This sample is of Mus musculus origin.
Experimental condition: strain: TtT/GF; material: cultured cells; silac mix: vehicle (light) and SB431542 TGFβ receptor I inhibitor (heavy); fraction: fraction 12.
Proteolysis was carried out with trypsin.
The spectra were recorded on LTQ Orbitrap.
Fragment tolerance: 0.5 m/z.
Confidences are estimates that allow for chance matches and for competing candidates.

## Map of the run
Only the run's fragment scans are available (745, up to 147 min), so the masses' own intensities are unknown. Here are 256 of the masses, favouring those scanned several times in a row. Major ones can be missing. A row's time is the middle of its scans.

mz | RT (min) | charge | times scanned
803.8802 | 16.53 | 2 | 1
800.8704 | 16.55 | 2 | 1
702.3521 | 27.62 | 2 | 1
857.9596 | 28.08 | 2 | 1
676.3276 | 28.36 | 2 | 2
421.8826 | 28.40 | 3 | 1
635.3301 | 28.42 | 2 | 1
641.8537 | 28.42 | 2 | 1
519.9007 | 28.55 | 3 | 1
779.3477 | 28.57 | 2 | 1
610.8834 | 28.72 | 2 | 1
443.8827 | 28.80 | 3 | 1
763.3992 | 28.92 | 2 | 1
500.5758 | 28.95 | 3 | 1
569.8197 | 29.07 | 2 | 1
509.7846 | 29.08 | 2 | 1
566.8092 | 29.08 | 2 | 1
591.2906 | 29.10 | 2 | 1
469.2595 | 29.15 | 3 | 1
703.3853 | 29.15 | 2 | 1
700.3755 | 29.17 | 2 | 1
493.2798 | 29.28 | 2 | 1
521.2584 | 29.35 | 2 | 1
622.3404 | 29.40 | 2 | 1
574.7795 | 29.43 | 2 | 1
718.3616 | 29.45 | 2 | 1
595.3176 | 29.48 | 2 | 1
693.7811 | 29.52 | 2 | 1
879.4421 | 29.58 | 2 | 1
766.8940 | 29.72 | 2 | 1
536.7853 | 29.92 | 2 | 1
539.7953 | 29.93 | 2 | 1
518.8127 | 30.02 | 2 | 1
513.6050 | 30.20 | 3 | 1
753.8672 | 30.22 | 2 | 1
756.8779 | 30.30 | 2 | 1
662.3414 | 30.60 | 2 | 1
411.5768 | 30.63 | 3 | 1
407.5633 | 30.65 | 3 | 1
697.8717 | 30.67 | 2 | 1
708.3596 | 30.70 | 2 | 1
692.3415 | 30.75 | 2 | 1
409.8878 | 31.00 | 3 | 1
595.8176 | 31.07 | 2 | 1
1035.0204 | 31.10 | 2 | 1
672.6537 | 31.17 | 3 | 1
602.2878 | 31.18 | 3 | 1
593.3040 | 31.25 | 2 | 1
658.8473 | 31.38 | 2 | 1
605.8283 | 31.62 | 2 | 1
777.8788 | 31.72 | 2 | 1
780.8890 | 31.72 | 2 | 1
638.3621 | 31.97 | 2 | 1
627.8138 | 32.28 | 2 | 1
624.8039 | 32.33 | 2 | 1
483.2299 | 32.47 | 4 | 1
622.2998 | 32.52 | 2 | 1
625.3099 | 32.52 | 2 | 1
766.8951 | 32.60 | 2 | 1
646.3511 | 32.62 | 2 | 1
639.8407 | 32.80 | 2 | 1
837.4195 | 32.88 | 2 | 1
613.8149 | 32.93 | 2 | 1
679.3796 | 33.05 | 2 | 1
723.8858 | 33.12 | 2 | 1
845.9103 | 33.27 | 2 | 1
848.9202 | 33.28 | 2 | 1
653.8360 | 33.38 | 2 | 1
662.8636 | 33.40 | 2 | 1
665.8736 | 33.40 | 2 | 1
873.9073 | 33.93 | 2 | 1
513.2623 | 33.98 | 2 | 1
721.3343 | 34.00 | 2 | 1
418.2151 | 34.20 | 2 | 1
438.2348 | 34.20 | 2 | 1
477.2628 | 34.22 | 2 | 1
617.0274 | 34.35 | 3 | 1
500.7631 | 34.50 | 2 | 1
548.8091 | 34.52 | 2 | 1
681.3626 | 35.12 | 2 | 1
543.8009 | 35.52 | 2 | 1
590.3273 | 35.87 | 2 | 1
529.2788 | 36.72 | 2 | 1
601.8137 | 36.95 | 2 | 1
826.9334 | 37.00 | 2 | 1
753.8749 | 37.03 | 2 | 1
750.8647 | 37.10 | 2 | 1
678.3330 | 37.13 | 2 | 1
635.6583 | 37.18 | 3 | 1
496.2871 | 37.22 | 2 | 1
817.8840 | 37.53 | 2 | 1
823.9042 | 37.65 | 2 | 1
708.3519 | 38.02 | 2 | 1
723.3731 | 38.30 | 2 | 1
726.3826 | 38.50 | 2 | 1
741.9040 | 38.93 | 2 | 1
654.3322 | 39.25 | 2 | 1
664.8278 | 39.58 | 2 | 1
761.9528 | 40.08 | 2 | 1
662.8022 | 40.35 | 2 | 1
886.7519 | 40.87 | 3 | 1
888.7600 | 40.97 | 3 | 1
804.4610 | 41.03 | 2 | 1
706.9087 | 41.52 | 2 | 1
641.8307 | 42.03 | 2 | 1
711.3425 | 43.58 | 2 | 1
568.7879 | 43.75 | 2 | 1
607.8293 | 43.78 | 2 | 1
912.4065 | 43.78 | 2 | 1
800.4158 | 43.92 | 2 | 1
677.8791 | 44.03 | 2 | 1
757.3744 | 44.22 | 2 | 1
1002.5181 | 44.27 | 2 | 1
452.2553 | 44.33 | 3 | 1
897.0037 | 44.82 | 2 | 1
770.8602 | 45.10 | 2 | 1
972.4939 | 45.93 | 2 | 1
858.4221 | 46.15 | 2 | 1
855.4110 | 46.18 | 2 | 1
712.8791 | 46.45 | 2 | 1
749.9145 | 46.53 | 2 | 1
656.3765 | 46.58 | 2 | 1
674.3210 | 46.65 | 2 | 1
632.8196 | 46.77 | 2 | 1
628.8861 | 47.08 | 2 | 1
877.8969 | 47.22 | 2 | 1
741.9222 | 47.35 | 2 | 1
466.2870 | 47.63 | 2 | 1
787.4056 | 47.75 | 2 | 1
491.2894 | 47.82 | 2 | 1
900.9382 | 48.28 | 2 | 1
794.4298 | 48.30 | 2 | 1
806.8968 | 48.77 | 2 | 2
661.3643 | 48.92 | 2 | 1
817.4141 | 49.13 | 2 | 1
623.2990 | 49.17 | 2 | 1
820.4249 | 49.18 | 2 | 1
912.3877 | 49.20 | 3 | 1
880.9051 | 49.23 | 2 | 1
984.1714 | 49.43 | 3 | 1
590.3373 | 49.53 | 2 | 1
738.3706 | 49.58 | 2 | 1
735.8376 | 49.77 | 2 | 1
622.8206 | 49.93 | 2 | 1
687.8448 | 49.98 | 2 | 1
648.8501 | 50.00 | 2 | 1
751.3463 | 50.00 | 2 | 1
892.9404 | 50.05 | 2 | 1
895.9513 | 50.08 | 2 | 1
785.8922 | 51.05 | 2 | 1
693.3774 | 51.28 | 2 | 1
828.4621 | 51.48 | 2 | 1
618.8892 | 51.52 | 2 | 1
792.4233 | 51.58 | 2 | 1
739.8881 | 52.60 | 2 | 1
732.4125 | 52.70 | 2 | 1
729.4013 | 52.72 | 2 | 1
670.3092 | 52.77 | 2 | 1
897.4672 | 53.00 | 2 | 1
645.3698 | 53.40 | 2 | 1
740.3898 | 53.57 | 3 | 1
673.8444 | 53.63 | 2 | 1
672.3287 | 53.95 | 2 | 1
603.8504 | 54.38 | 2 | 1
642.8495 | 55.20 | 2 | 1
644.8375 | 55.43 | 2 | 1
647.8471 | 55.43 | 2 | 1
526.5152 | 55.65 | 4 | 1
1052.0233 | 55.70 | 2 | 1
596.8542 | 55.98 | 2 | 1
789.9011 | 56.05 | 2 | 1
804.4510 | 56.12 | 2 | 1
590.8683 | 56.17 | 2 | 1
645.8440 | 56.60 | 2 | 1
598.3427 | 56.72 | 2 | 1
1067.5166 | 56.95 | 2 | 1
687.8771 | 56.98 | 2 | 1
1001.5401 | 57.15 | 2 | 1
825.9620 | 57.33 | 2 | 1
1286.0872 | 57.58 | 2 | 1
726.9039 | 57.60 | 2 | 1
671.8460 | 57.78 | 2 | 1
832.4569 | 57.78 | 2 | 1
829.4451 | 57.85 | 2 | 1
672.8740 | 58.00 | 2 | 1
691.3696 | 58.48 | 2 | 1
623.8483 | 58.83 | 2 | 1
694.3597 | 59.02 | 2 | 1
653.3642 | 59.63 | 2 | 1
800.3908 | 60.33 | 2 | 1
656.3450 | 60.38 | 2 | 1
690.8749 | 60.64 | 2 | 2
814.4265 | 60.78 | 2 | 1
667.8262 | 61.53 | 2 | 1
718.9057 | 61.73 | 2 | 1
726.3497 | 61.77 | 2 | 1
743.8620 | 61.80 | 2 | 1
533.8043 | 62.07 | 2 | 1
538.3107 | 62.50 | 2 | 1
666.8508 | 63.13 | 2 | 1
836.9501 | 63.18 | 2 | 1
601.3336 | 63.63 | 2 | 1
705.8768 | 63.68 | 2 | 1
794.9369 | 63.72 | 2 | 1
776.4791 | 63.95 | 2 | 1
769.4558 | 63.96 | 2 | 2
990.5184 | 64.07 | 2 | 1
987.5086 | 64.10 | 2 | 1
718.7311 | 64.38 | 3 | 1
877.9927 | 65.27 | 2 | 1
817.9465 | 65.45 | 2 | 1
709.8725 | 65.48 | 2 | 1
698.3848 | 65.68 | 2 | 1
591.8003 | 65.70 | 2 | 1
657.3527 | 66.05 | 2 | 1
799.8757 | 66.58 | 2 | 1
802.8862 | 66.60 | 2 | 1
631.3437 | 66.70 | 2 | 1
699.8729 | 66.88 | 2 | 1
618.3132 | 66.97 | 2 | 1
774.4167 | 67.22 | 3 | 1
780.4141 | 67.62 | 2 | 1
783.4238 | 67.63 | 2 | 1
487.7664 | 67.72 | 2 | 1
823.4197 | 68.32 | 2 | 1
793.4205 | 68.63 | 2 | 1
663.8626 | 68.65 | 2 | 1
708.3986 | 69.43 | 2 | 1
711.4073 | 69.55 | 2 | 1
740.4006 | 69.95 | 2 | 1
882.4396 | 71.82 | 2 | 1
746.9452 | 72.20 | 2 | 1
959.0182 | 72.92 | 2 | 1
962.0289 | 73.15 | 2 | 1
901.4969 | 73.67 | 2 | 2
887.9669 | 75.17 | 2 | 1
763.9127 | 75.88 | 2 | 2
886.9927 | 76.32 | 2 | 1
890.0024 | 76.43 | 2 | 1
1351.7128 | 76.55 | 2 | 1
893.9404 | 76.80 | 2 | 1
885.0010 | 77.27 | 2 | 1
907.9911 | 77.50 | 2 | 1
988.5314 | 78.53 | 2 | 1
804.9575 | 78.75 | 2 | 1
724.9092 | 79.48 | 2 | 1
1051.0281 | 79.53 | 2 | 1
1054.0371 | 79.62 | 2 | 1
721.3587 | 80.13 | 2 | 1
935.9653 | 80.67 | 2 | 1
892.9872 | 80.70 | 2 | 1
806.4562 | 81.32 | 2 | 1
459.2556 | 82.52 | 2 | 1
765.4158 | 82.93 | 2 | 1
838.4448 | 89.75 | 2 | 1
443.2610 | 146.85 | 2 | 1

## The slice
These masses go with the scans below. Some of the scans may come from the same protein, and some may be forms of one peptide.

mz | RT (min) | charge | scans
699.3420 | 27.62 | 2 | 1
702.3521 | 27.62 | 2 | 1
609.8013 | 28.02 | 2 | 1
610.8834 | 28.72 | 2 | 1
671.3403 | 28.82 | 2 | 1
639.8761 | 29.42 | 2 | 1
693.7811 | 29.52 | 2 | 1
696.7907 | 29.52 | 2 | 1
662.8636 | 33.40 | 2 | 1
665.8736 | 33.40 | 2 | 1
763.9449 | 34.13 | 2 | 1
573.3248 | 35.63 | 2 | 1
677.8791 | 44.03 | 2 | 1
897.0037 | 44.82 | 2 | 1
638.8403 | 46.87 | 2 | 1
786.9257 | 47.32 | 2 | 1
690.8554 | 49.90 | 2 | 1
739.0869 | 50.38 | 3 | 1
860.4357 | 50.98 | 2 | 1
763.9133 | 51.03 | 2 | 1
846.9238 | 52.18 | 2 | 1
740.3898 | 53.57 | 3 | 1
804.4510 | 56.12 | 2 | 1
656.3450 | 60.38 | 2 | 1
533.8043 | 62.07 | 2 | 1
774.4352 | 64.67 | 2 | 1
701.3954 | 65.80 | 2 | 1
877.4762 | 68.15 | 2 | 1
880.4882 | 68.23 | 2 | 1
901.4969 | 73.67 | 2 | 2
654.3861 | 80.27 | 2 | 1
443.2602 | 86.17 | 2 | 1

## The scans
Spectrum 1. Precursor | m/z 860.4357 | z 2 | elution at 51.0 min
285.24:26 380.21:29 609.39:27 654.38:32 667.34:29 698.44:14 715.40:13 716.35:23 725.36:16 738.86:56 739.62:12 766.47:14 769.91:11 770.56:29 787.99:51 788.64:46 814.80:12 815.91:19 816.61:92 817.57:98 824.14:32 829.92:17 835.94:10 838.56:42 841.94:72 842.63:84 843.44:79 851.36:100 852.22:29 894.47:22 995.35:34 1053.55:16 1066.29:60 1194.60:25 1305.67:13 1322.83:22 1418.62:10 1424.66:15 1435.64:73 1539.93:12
Ions assigned:
285.24  b2
380.21  b3-H2O
654.38  b5
667.34  y5
725.36  b6
766.47  y6
770.56  b13++
851.36  p-H2O++
894.47  y7
995.35  y8
1053.55  b9
1066.29  y9
1194.60  y10
1305.67  y11-NH3
1322.83  y11
1418.62  y12-NH3
1424.66  b12
1435.64  y12
1539.93  b13
Proposed peptides:
  HFLQQATQVNAWDR(+6) (99%)
From: Nuclear pore glycoprotein p62 (Nup62, Q63850)

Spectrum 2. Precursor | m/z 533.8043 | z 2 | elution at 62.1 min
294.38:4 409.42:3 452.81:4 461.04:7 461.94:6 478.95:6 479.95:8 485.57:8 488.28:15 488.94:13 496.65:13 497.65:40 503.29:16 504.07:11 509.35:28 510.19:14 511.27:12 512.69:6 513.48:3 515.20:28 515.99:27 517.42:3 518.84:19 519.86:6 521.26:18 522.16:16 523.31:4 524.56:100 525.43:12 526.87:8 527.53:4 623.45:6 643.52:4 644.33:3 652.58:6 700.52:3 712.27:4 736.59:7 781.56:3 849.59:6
Ions assigned:
409.42  y3
517.42  a5
524.56  p-H2O++
623.45  y5
736.59  y6
849.59  y7
Proposed peptides:
  GC(cam)ILTLVER(+6) (99%)
From: Eukaryotic translation initiation factor 3 subunit C (Eif3c, Q8R1B4)

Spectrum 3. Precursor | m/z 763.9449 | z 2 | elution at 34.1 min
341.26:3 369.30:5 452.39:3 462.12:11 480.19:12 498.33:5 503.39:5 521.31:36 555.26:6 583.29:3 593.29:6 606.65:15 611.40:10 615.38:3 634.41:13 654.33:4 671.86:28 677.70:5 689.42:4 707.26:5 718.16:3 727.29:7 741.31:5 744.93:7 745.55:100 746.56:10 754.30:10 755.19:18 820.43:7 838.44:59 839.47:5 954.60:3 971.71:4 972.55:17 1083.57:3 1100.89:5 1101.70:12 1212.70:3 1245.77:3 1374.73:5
Ions assigned:
555.26  b5
615.38  y11++
654.33  y6
671.86  y12++
689.42  b6
741.31  y7
755.19  p-H2O++
820.43  y8-H2O
838.44  y8
839.47  y8 M+1
954.60  y9-H2O
972.55  y9
1083.57  y10-H2O
1101.70  y10
1212.70  y11-NH3
1245.77  b12
1374.73  b13
Proposed peptides:
  LALQEK(+6)PSTGTLEK(+6) (99%)
From: Glypican-1 (Gpc1, Q9QZF2)

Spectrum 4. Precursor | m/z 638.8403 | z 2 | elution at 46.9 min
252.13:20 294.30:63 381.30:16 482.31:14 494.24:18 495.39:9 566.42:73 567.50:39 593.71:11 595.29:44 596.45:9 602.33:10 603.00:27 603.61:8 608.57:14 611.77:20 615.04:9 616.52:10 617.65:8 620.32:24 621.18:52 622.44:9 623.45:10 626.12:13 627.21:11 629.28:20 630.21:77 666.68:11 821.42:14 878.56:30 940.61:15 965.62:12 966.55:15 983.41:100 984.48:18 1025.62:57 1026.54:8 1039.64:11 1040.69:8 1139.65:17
Ions assigned:
252.13  b2
294.30  y2
381.30  b3-H2O
630.21  p-H2O++
821.42  y7
878.56  y8
966.55  b9-NH3
983.41  b9
984.48  b9 M+1
1025.62  y9
1026.54  y9 M+1
1139.65  y10
Proposed peptides:
  HNFGPITTDIR(+6) (99%)
From: Mitochondrial peptide methionine sulfoxide reductase (Msra, Q9D6Y7)

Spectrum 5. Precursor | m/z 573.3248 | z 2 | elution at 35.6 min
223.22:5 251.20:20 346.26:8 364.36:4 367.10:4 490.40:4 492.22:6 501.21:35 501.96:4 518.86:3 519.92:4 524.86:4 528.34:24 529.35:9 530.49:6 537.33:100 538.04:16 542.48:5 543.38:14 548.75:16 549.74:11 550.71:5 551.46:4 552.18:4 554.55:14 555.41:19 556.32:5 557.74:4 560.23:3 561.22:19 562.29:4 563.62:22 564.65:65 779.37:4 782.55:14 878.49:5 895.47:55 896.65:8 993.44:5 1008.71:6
Ions assigned:
223.22  a2
251.20  b2
346.26  b3-H2O
364.36  b3
367.10  y3
564.65  p-H2O++
779.37  b7
782.55  y7
895.47  y8
896.65  y8 M+1
993.44  b9
1008.71  y9
Proposed peptides:
  HLIGQVMVDK(+6) (99%)
From: tRNA (guanine(37)-N(1))-methyltransferase (Trmt5, Q9D0C4)

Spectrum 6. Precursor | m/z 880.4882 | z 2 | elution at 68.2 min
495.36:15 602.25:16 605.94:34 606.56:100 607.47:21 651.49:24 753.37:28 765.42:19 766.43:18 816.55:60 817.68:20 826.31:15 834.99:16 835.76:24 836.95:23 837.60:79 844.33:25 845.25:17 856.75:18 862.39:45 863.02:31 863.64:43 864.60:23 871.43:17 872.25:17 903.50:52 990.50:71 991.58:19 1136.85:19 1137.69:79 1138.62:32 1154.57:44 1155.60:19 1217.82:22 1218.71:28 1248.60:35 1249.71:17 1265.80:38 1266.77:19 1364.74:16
Ions assigned:
495.36  b5
606.56  y6
607.47  y6 M+1
753.37  b7-NH3
816.55  y8
817.68  y8 M+1
871.43  p-H2O++
903.50  y9
990.50  y10
991.58  y10 M+1
1137.69  y11
1138.62  y11 M+1
1154.57  b11
1155.60  b11 M+1
1265.80  y12
1266.77  y12 M+1
1364.74  y13
Proposed peptides:
  APLNVQFSSPLPGEAVK(+6) (99%)
From: Filamin-B (Flnb, Q80X90)

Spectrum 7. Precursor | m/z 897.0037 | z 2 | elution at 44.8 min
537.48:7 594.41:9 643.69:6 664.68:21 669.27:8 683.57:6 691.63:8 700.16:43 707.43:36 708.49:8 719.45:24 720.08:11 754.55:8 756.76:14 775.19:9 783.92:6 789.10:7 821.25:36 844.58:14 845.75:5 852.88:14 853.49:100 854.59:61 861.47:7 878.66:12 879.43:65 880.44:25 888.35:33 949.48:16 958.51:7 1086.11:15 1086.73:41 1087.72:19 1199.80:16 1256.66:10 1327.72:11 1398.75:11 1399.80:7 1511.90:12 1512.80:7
Ions assigned:
537.48  y5
594.41  b5
664.68  b12++
669.27  y12++
700.16  b13++
707.43  y7 or b6
719.45  y13++
756.76  b14++
775.19  y14-H2O++
783.92  y14++
821.25  b15++
844.58  b7
845.75  b7 M+1
888.35  p-H2O++
949.48  y9
958.51  b8
1086.73  y10
1087.72  y10 M+1
1199.80  y11
1256.66  b11
1327.72  b12
1398.75  b13
1399.80  b13 M+1
1511.90  b14
1512.80  b14 M+1
Proposed peptides:
  LLETHIHNQGLAAIEK(+6) (99%)
From: Cullin-1 (Cul1, Q9WTX6)

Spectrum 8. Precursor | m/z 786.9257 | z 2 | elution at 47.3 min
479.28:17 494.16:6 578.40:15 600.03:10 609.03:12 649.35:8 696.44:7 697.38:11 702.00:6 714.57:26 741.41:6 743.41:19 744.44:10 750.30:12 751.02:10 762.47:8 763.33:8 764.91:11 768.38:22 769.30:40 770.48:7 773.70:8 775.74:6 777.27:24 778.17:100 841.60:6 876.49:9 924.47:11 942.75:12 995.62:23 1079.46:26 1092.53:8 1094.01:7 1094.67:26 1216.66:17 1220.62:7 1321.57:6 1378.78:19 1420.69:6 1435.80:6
Ions assigned:
479.28  b6
578.40  b7
649.35  b8
697.38  y6
778.17  p-H2O++
876.49  b10
924.47  y8
995.62  y9
1092.53  b12
1094.67  y10
1220.62  b13
1378.78  y14
1420.69  b15
1435.80  y15
Proposed peptides:
  HGGGGIVANLSEQSLK(+6) (99%)
From: Protein phosphatase 1 regulatory subunit 7 (Ppp1r7, Q3UM45)

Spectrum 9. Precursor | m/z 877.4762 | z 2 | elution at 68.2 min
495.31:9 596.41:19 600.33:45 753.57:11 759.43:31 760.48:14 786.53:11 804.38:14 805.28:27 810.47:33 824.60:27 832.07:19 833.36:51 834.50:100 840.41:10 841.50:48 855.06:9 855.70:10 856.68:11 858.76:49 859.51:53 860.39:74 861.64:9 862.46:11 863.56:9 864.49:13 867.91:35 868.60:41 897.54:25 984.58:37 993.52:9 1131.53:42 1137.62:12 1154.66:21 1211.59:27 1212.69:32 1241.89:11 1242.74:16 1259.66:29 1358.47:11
Compared with scan 6, the neutral mass is about 6.02 Da lighter. Recurring here: scan 6's b5 and b11. Moved by the same mass: scan 6's y6 to 600.33, y8 to 810.47, y9 to 897.54, y10 to 984.58, y11 to 1131.53.
Ions assigned:
495.31  b5
600.33  y6
810.47  y8
840.41  b8-NH3
868.60  p-H2O++
897.54  y9
984.58  y10
1131.53  y11
1137.62  b11-NH3
1154.66  b11
1259.66  y12
Proposed peptides:
  APLNVQFSSPLPGEAVK (99%)
From: Filamin-B (Flnb, Q80X90)

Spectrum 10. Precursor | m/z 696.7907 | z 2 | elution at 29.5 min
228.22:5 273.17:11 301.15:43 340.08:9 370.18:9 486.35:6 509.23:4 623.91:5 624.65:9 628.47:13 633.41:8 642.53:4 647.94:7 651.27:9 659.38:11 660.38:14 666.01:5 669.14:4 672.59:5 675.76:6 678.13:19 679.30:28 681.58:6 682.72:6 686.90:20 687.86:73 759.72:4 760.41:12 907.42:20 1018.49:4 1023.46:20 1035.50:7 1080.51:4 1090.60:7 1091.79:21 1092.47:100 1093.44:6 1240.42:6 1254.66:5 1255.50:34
Ions assigned:
273.17  a2
301.15  b2
340.08  b3-H2O
370.18  y3
486.35  b4
509.23  y8-H2O++
628.47  y10++
633.41  b5
659.38  y5
687.86  p-H2O++
760.41  y6
907.42  y7
1018.49  y8-NH3
1023.46  b8
1035.50  y8
1080.51  b9
1092.47  y9
1093.44  y9 M+1
1240.42  b10
1255.50  y10
Proposed peptides:
  HYGQFTC(cam)EGC(cam)K(+6) (99%)
From: COUP transcription factor 2 (Nr2f2, P43135) (or a close relative)

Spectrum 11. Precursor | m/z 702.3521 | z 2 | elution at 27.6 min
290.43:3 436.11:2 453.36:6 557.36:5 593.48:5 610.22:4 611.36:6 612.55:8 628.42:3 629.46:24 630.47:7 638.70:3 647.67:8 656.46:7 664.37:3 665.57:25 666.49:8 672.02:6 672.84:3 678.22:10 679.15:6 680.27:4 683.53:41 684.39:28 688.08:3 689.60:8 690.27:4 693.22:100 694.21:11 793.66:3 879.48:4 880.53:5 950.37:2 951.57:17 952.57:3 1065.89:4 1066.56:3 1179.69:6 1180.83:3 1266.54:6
Ions assigned:
453.36  b4
593.48  b6-H2O
611.36  b6
665.57  y7
666.49  y7 M+1
693.22  p-H2O++
879.48  b9-H2O
951.57  y10
952.57  y10 M+1
1066.56  y11
1179.69  y12
1180.83  y12 M+1
Proposed peptides:
  HSLDASQGTATGPR(+6) (99%)
From: Pyruvate dehydrogenase protein X component, mitochondrial (Pdhx, Q8BKZ9)

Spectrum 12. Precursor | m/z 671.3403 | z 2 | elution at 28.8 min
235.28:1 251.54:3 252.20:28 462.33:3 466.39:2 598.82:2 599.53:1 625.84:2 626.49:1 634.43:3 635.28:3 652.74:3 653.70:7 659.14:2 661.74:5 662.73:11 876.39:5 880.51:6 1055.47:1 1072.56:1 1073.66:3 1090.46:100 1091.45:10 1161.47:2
Ions assigned:
252.20  y2
462.33  b5
466.39  y4
876.39  b9
880.51  y8
1072.56  b11-H2O
1073.66  b11-NH3
1090.46  b11
1091.45  b11 M+1
1161.47  b12
Proposed peptides:
  GAGNR(+6)PGMEVDAR(+6) (85%)
From: Dihydropyrimidinase-like 3 (Dpysl3, E9PWE8)

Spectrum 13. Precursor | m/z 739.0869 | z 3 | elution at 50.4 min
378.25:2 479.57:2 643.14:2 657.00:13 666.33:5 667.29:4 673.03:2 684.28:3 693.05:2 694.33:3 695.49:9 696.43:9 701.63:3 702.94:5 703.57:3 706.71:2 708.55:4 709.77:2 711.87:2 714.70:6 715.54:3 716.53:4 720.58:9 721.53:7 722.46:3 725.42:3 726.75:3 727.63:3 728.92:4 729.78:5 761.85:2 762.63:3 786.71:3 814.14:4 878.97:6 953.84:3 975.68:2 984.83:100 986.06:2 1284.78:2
Ions assigned:
657.00  y18+++
695.49  y19-H2O+++
701.63  y19+++
703.57  b7
762.63  y6
814.14  y15++
975.68  y8
984.83  y18++
Proposed peptides:
  LK(+6)PDEGGEVPVLNVSYK(+6)PQK(+6) (90%)
From: ATP-binding cassette sub-family E member 1 (Abce1, P61222)

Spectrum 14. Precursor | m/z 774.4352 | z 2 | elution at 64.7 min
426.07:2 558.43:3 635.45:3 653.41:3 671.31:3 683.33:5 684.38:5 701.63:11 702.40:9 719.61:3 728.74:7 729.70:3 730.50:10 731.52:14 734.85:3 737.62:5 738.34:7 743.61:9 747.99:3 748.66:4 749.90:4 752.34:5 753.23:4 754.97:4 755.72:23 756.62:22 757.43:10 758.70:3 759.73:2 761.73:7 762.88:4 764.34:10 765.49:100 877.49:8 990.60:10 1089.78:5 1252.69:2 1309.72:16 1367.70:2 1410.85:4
Ions assigned:
558.43  b5
635.45  y5
653.41  b6-H2O
671.31  b6
730.50  y6-H2O
731.52  y6-NH3
748.66  y6
765.49  p-H2O++
877.49  y7
990.60  y8
1089.78  y9
1252.69  y10
1309.72  y11
1367.70  b12
1410.85  y12
Proposed peptides:
  HTGYVIELQNIVR(+6) (99%)
From: Glutamine--tRNA ligase (Qars1, Q8BML9)

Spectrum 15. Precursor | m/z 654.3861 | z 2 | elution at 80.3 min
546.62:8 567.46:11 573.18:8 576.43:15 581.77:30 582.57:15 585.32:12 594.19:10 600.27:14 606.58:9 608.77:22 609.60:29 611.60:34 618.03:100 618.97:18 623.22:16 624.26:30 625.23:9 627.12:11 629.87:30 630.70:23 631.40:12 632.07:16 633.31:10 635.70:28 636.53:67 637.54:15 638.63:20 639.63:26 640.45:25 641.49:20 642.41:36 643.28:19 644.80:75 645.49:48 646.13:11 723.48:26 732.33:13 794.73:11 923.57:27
Ions assigned:
576.43  y6
585.32  b6
645.49  p-H2O++
723.48  y7
732.33  b7
923.57  y9
Proposed peptides:
  GTLIEAFPVLGGK(+6) (45%)
From: Tripeptidyl-peptidase 2 (Tpp2, Q64514), if the peptide is right

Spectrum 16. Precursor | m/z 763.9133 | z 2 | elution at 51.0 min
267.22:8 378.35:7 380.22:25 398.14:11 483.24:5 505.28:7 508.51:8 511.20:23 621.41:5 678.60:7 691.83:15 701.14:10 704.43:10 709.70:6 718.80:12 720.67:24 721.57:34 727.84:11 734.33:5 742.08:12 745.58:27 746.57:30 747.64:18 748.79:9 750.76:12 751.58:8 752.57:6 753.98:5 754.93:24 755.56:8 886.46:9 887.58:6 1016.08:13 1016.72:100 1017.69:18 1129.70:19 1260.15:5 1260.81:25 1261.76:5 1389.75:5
Ions assigned:
267.22  b2
380.22  y3 or b3-H2O
398.14  b3
483.24  a4
508.51  y4
511.20  b4
621.41  y5
734.33  y6
754.93  p-H2O++
1016.72  y9
1017.69  y9 M+1
1129.70  y10
1260.81  y11
1261.76  y11 M+1
1389.75  y12
Proposed peptides:
  HEMLPANLIQAQR(+6) (99%)
From: 6-phosphogluconate dehydrogenase, decarboxylating (Pgd, Q9DCD0)

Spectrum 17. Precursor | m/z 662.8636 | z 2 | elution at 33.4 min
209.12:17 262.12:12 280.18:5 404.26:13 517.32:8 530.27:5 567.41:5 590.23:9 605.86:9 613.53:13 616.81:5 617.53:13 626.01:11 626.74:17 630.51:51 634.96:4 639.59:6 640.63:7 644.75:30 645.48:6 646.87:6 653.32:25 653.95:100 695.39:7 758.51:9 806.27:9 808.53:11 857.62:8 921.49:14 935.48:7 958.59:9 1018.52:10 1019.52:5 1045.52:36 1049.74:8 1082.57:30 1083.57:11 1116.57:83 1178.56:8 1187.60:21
Ions assigned:
209.12  b2
262.12  b3-H2O
280.18  b3
404.26  y4
517.32  y5
567.41  b6
630.51  y6
653.95  p-H2O++
695.39  b7
758.51  y7
808.53  b8
857.62  y8
921.49  b9
958.59  y9
1045.52  y10
1049.74  b11
1116.57  y11
1178.56  b12
1187.60  y12
Proposed peptides:
  HAASTVQILGAEK (99%)
From: Nucleolar protein 58 (Nop58, Q6DFW4)

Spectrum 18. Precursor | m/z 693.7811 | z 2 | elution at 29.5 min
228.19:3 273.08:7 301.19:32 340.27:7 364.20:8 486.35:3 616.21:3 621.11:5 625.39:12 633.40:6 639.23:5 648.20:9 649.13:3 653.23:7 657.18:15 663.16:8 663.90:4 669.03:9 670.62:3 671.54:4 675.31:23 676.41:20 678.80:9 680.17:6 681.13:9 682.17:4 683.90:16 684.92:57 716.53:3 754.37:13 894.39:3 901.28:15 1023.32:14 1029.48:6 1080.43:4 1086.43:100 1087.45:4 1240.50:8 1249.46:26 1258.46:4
Relative to scan 10, this peptide measures about 6.02 Da lighter. Shared peaks include scan 10's b2, b4, b5, b8, b9 and b10. Shifted by that mass: scan 10's y3 to 364.20, y5 to 653.23, y6 to 754.37, y7 to 901.28, y8 to 1029.48.
Ions assigned:
273.08  a2
301.19  b2
340.27  b3-H2O
364.20  y3
486.35  b4
625.39  y10++
633.40  b5
653.23  y5
684.92  p-H2O++
754.37  y6
894.39  b7
901.28  y7
1023.32  b8
1029.48  y8
1080.43  b9
1086.43  y9
1087.45  y9 M+1
1240.50  b10
1249.46  y10
Proposed peptides:
  HYGQFTC(cam)EGC(cam)K (99%)
From: COUP transcription factor 2 (Nr2f2, P43135) (or a close relative)

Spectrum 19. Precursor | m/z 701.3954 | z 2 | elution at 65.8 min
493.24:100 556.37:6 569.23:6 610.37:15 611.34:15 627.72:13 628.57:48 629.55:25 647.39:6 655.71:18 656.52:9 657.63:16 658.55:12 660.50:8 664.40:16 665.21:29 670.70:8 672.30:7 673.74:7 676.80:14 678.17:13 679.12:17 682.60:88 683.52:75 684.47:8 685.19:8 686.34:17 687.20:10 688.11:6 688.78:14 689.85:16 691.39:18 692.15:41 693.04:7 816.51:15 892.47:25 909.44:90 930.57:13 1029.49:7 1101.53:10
Ions assigned:
493.24  y4
569.23  b6-NH3
692.15  p-H2O++
816.51  y7
892.47  b9-NH3
909.44  b9
930.57  y8
1029.49  y9
Proposed peptides:
  GPAFVNPLIPENK(+6) (70%)
From: Acyl-coenzyme A thioesterase 9, mitochondrial (Acot9, Q9R0X4), if the peptide is right

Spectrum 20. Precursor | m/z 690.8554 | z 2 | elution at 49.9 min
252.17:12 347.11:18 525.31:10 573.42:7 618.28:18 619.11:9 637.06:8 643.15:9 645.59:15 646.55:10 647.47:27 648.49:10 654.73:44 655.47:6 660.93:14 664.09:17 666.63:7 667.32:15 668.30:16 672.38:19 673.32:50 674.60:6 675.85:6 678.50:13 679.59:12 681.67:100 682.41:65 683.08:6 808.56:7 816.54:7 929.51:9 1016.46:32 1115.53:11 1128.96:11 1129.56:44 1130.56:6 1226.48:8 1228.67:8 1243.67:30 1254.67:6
Ions assigned:
252.17  b2
347.11  b3-H2O
573.42  y4
681.67  p-H2O++
808.56  b7
816.54  y6
929.51  y7
1016.46  y8
1115.53  b9
1129.56  y9
1130.56  y9 M+1
1228.67  b10
1243.67  y10
Proposed peptides:
  HNLSLNEC(cam)FIK(+6) (99%)
From: Forkhead box protein F1 (Foxf1, Q61080) (or a close relative)

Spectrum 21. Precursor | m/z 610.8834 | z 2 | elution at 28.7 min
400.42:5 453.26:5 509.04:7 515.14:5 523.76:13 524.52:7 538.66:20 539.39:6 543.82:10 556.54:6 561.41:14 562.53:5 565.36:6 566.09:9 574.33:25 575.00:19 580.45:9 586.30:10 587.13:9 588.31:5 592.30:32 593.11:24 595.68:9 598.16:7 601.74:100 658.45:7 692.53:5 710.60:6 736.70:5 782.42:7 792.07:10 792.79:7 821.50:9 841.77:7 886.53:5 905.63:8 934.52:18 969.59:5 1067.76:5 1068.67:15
Ions assigned:
400.42  y3
453.26  y7++
561.41  y9++
601.74  p-H2O++
658.45  y5
692.53  b6
821.50  b7
905.63  y7
934.52  b8
1068.67  b9
Proposed peptides:
  VSELK(+6)EELK(+6)K(+6) (99%)
From: Heterogeneous nuclear ribonucleoprotein U (Hnrnpu, Q8VEK3)

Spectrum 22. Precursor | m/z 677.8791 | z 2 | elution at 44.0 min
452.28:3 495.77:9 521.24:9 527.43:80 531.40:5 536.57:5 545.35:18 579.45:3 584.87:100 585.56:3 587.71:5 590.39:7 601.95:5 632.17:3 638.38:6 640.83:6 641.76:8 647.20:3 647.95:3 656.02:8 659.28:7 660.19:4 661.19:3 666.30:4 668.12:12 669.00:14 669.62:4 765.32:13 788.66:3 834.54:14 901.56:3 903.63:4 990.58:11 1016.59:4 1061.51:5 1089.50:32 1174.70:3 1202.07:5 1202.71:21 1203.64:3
Ions assigned:
495.77  b9++
521.24  b5
527.43  y9++
545.35  b10++
584.87  y10++
590.39  y5
669.00  p-H2O++
765.32  b7
834.54  y7
990.58  b9
1061.51  a10
1089.50  b10
1174.70  a11
1202.71  b11
1203.64  b11 M+1
Proposed peptides:
  ADDGR(+6)PFPQVIK(+6) (99%)
From: Fructose-bisphosphate aldolase A (Aldoa, P05064)

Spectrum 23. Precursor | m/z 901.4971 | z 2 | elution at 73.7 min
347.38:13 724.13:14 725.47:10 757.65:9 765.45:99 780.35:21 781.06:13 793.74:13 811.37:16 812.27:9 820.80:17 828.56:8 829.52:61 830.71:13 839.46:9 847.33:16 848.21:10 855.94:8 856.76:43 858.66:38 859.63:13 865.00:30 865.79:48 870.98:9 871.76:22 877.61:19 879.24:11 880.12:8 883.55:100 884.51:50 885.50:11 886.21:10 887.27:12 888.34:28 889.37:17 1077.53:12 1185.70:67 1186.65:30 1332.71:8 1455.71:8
Ions assigned:
347.38  y3
724.13  y12++
725.47  y6
780.35  y13++
888.34  y7
889.37  y7 M+1
1077.53  b9
1185.70  y10
1186.65  y10 M+1
1332.71  y11
1455.71  b12
Proposed peptides:
  IEINFPAEYPFK(+6)PPK(+6) (99%)
From: Ubiquitin-conjugating enzyme E2 L3 (Ube2l3, P68037)

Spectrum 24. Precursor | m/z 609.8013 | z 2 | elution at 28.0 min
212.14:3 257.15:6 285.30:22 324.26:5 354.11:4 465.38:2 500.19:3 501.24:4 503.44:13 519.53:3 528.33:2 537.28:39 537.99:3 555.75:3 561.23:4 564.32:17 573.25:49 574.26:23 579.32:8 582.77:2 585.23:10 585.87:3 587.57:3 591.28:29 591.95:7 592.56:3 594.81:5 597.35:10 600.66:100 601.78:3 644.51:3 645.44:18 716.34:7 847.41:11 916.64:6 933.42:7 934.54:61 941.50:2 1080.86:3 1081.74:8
Ions assigned:
257.15  a2
285.30  b2
354.11  b3-H2O
503.44  y4
600.66  p-H2O++
645.44  y6
716.34  b7
847.41  y8
916.64  y9-H2O
934.54  y9
941.50  b9
1081.74  y10
Proposed peptides:
  HFSSDAAPQPR(+6) (99%)
From: E3 ubiquitin-protein ligase UBR4 (Ubr4, A2AN08)

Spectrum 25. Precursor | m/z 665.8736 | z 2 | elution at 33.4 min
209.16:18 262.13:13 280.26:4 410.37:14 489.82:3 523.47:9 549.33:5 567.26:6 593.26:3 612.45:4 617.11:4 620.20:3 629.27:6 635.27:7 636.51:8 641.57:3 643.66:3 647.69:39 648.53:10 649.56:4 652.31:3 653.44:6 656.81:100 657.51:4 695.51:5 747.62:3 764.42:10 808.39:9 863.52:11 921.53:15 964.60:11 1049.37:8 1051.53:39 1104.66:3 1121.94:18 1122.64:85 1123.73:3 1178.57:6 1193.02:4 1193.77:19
Relative to scan 17, this peptide measures about 6.02 Da heavier. The peaks in common include scan 17's b2, b3, b6, b7, b8, b9 and b12. Moved by the same mass: scan 17's y4 to 410.37, y5 to 523.47, y6 to 636.51, y7 to 764.42, y8 to 863.52.
Ions assigned:
209.16  b2
262.13  b3-H2O
280.26  b3
410.37  y4
489.82  b10++
523.47  y5
549.33  b6-H2O
567.26  b6
636.51  y6
656.81  p-H2O++
695.51  b7
764.42  y7
808.39  b8
863.52  y8
921.53  b9
964.60  y9
1051.53  y10
1104.66  y11-H2O
1122.64  y11
1123.73  y11 M+1
1178.57  b12
1193.77  y12
Proposed peptides:
  HAASTVQILGAEK(+6) (99%)
From: Nucleolar protein 58 (Nop58, Q6DFW4)

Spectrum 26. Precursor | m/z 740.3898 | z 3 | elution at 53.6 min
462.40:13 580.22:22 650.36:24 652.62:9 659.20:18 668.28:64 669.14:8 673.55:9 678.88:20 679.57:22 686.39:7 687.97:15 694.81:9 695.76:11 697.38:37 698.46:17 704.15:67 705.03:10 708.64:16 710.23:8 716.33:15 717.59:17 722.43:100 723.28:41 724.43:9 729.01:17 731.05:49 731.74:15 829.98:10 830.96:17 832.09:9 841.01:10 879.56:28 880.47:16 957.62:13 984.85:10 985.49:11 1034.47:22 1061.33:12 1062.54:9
Ions assigned:
462.40  y4
580.22  y10++
650.36  y17+++
652.62  b12++
687.97  b13++
708.64  y6
829.98  b15++
879.56  b16++
984.85  b18++
1034.47  b19++
1061.33  b10
Proposed peptides:
  AISHEHSPSDLEAHFVPLVK(+6) (99%)
From: Serine/threonine-protein phosphatase 2A 65 kDa regulatory subunit A alpha isoform (Ppp2r1a, Q76MZ3)

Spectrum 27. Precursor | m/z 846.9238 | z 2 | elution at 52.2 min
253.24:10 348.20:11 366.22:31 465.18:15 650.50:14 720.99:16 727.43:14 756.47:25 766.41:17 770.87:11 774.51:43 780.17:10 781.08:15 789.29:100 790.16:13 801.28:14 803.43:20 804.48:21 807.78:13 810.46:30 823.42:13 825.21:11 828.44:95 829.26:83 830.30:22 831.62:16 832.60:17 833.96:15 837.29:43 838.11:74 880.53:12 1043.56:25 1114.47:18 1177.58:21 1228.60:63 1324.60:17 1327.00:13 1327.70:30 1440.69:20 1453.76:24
Ions assigned:
253.24  b2
348.20  b3-H2O
366.22  b3
465.18  b4
650.50  b6
720.99  y12++
727.43  b12++
766.41  y6
770.87  b13++
789.29  y13++
838.11  p-H2O++
880.53  y7
1043.56  y8
1114.47  y9
1177.58  b10
1228.60  y10
1324.60  b11
1327.70  y11
1440.69  y12
1453.76  b12
Proposed peptides:
  DHLVNAYNHLFESK(+6) (99%)
From: Peptidyl-prolyl cis-trans isomerase FKBP3 (Fkbp3, Q62446)

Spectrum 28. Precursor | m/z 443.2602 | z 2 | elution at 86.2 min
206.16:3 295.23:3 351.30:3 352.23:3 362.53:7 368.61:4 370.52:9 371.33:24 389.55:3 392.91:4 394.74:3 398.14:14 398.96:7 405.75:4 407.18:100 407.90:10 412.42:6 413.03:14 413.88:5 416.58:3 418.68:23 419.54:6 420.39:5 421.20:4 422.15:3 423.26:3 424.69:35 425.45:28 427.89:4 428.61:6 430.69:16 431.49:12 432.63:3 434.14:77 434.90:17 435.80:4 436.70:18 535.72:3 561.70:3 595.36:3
Ions assigned: none
Proposed peptides: no peptide assigned

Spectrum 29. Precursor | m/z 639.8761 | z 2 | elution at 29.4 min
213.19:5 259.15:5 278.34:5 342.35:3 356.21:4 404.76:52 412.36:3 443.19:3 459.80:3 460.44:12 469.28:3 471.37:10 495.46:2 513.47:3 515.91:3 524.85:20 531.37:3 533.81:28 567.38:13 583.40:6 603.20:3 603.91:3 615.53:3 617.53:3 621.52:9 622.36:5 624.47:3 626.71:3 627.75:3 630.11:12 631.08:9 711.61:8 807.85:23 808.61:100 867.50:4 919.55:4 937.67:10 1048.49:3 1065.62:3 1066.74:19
Ions assigned:
213.19  b2
278.34  y2
342.35  b3
404.76  y7++
412.36  y3
460.44  y8-H2O++
471.37  b4
495.46  y4-H2O
513.47  y4
524.85  y9-H2O++
533.81  y9++
583.40  y10++
711.61  y6
808.61  y7
867.50  b8
919.55  y8-H2O
937.67  y8
1066.74  y9
Proposed peptides:
  LVEEPPTTK(+6)PR(+6) (99%)
From: Ras-related protein Rab-32 (Rab32, Q9CZE3)

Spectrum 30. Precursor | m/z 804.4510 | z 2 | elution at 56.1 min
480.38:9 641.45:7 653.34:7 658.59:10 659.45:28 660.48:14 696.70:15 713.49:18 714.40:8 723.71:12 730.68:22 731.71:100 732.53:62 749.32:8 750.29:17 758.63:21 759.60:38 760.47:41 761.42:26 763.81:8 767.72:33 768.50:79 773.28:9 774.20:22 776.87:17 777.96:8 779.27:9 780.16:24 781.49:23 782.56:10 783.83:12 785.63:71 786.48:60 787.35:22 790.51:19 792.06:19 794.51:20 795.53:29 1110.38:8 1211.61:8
Ions assigned:
480.38  y4
781.49  y7
782.56  y7 M+1
795.53  p-H2O++
1110.38  b11-H2O
1211.61  b12-H2O
Proposed peptides:
  GISQTNLITTVTPEK(+6) (25%)
From: Band 4.1-like protein 3 (Epb41l3, Q9WV92), if the peptide is right

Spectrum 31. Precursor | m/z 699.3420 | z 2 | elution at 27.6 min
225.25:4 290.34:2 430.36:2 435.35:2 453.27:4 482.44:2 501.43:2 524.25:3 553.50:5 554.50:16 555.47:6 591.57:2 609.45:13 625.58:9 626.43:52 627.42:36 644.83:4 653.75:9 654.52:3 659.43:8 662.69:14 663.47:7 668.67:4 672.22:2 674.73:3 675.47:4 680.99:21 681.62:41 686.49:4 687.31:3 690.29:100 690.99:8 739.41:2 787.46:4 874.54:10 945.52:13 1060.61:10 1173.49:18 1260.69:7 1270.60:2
Relative to scan 11, this peptide measures about 6.02 Da lighter. Recurring here: that scan's b4. Shifted by that mass: scan 11's y7 to 659.43, y10 to 945.52, y11 to 1060.61, y12 to 1173.49.
Ions assigned:
225.25  b2
430.36  y4
435.35  b4-H2O
453.27  b4
501.43  y5
524.25  b5
659.43  y7
690.29  p-H2O++
739.41  b7
787.46  y8
874.54  y9
945.52  y10
1060.61  y11
1173.49  y12
1260.69  y13
Proposed peptides:
  HSLDASQGTATGPR (99%)
From: Pyruvate dehydrogenase protein X component, mitochondrial (Pdhx, Q8BKZ9)

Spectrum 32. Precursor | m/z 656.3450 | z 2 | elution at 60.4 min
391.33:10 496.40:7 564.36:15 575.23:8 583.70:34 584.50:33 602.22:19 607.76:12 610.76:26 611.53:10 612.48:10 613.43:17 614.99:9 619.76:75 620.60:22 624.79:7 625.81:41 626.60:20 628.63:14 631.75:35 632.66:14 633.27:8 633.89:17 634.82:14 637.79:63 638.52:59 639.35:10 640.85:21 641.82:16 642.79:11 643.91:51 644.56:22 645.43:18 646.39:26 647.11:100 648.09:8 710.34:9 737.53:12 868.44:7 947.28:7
Ions assigned:
496.40  y4
564.36  y10++
575.23  b5
646.39  b6
647.11  p-H2O++
737.53  y7
947.28  b9
Proposed peptides:
  AIC(cam)TEAGLMALR(+6) (98%)
From: 26S proteasome regulatory subunit 4 (Psmc1, P62192)

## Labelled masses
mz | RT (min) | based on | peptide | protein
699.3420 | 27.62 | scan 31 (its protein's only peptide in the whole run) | HSLDASQGTATGPR | Pdhx (rests on one peptide)
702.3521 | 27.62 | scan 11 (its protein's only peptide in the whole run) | HSLDASQGTATGPR(+6) | Pdhx (rests on one peptide)
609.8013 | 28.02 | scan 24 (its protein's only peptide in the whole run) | HFSSDAAPQPR(+6) | Ubr4 (rests on one peptide)
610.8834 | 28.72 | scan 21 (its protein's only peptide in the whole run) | VSELK(+6)EELK(+6)K(+6) | Hnrnpu (rests on one peptide)
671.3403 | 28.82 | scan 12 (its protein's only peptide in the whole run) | GAGNR(+6)PGMEVDAR(+6) | Dpysl3 (rests on one peptide)
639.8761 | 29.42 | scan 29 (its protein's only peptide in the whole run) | LVEEPPTTK(+6)PR(+6) | Rab32 (rests on one peptide)
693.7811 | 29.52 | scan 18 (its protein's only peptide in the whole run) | HYGQFTC(cam)EGC(cam)K | Nr2f2 (or a close relative) (rests on one peptide)
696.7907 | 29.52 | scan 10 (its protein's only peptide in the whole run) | HYGQFTC(cam)EGC(cam)K(+6) | Nr2f2 (or a close relative) (rests on one peptide)
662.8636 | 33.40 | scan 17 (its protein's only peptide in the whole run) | HAASTVQILGAEK | Nop58 (rests on one peptide)
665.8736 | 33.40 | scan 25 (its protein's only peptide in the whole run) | HAASTVQILGAEK(+6) | Nop58 (rests on one peptide)
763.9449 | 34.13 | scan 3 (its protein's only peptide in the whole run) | LALQEK(+6)PSTGTLEK(+6) | Gpc1 (rests on one peptide)
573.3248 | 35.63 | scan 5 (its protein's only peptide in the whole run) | HLIGQVMVDK(+6) | Trmt5 (rests on one peptide)
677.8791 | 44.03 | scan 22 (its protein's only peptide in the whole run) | ADDGR(+6)PFPQVIK(+6) | Aldoa (rests on one peptide)
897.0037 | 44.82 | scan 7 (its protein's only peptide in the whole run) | LLETHIHNQGLAAIEK(+6) | Cul1 (rests on one peptide)
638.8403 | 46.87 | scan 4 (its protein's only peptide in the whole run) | HNFGPITTDIR(+6) | Msra (rests on one peptide)
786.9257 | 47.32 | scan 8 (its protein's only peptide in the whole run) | HGGGGIVANLSEQSLK(+6) | Ppp1r7 (rests on one peptide)
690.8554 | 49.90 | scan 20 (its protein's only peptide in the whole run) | HNLSLNEC(cam)FIK(+6) | Foxf1 (or a close relative) (rests on one peptide)
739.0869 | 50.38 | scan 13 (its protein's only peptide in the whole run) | LK(+6)PDEGGEVPVLNVSYK(+6)PQK(+6) | Abce1 (rests on one peptide)
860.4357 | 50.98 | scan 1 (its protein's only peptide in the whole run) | HFLQQATQVNAWDR(+6) | Nup62 (rests on one peptide)
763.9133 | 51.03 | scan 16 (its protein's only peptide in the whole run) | HEMLPANLIQAQR(+6) | Pgd (rests on one peptide)
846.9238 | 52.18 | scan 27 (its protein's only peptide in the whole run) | DHLVNAYNHLFESK(+6) | Fkbp3 (rests on one peptide)
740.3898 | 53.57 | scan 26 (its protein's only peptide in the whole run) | AISHEHSPSDLEAHFVPLVK(+6) | Ppp2r1a (rests on one peptide)
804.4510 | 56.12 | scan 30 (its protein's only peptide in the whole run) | GISQTNLITTVTPEK(+6) (only a guess) | Epb41l3, if the peptide is right (rests on one peptide)
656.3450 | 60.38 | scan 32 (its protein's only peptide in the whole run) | AIC(cam)TEAGLMALR(+6) | Psmc1 (rests on one peptide)
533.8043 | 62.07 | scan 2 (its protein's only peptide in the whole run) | GC(cam)ILTLVER(+6) | Eif3c (rests on one peptide)
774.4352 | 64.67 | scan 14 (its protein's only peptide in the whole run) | HTGYVIELQNIVR(+6) | Qars1 (rests on one peptide)
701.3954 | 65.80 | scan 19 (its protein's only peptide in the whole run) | GPAFVNPLIPENK(+6) (uncertain) | Acot9, if the peptide is right (rests on one peptide)
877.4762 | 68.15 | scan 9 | APLNVQFSSPLPGEAVK | Flnb
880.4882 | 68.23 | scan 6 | APLNVQFSSPLPGEAVK(+6) | Flnb
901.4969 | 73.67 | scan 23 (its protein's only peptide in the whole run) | IEINFPAEYPFK(+6)PPK(+6) | Ube2l3 (rests on one peptide)
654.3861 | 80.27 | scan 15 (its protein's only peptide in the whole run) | GTLIEAFPVLGGK(+6) (only a guess) | Tpp2, if the peptide is right (rests on one peptide)
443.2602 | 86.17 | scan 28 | unlabelled | -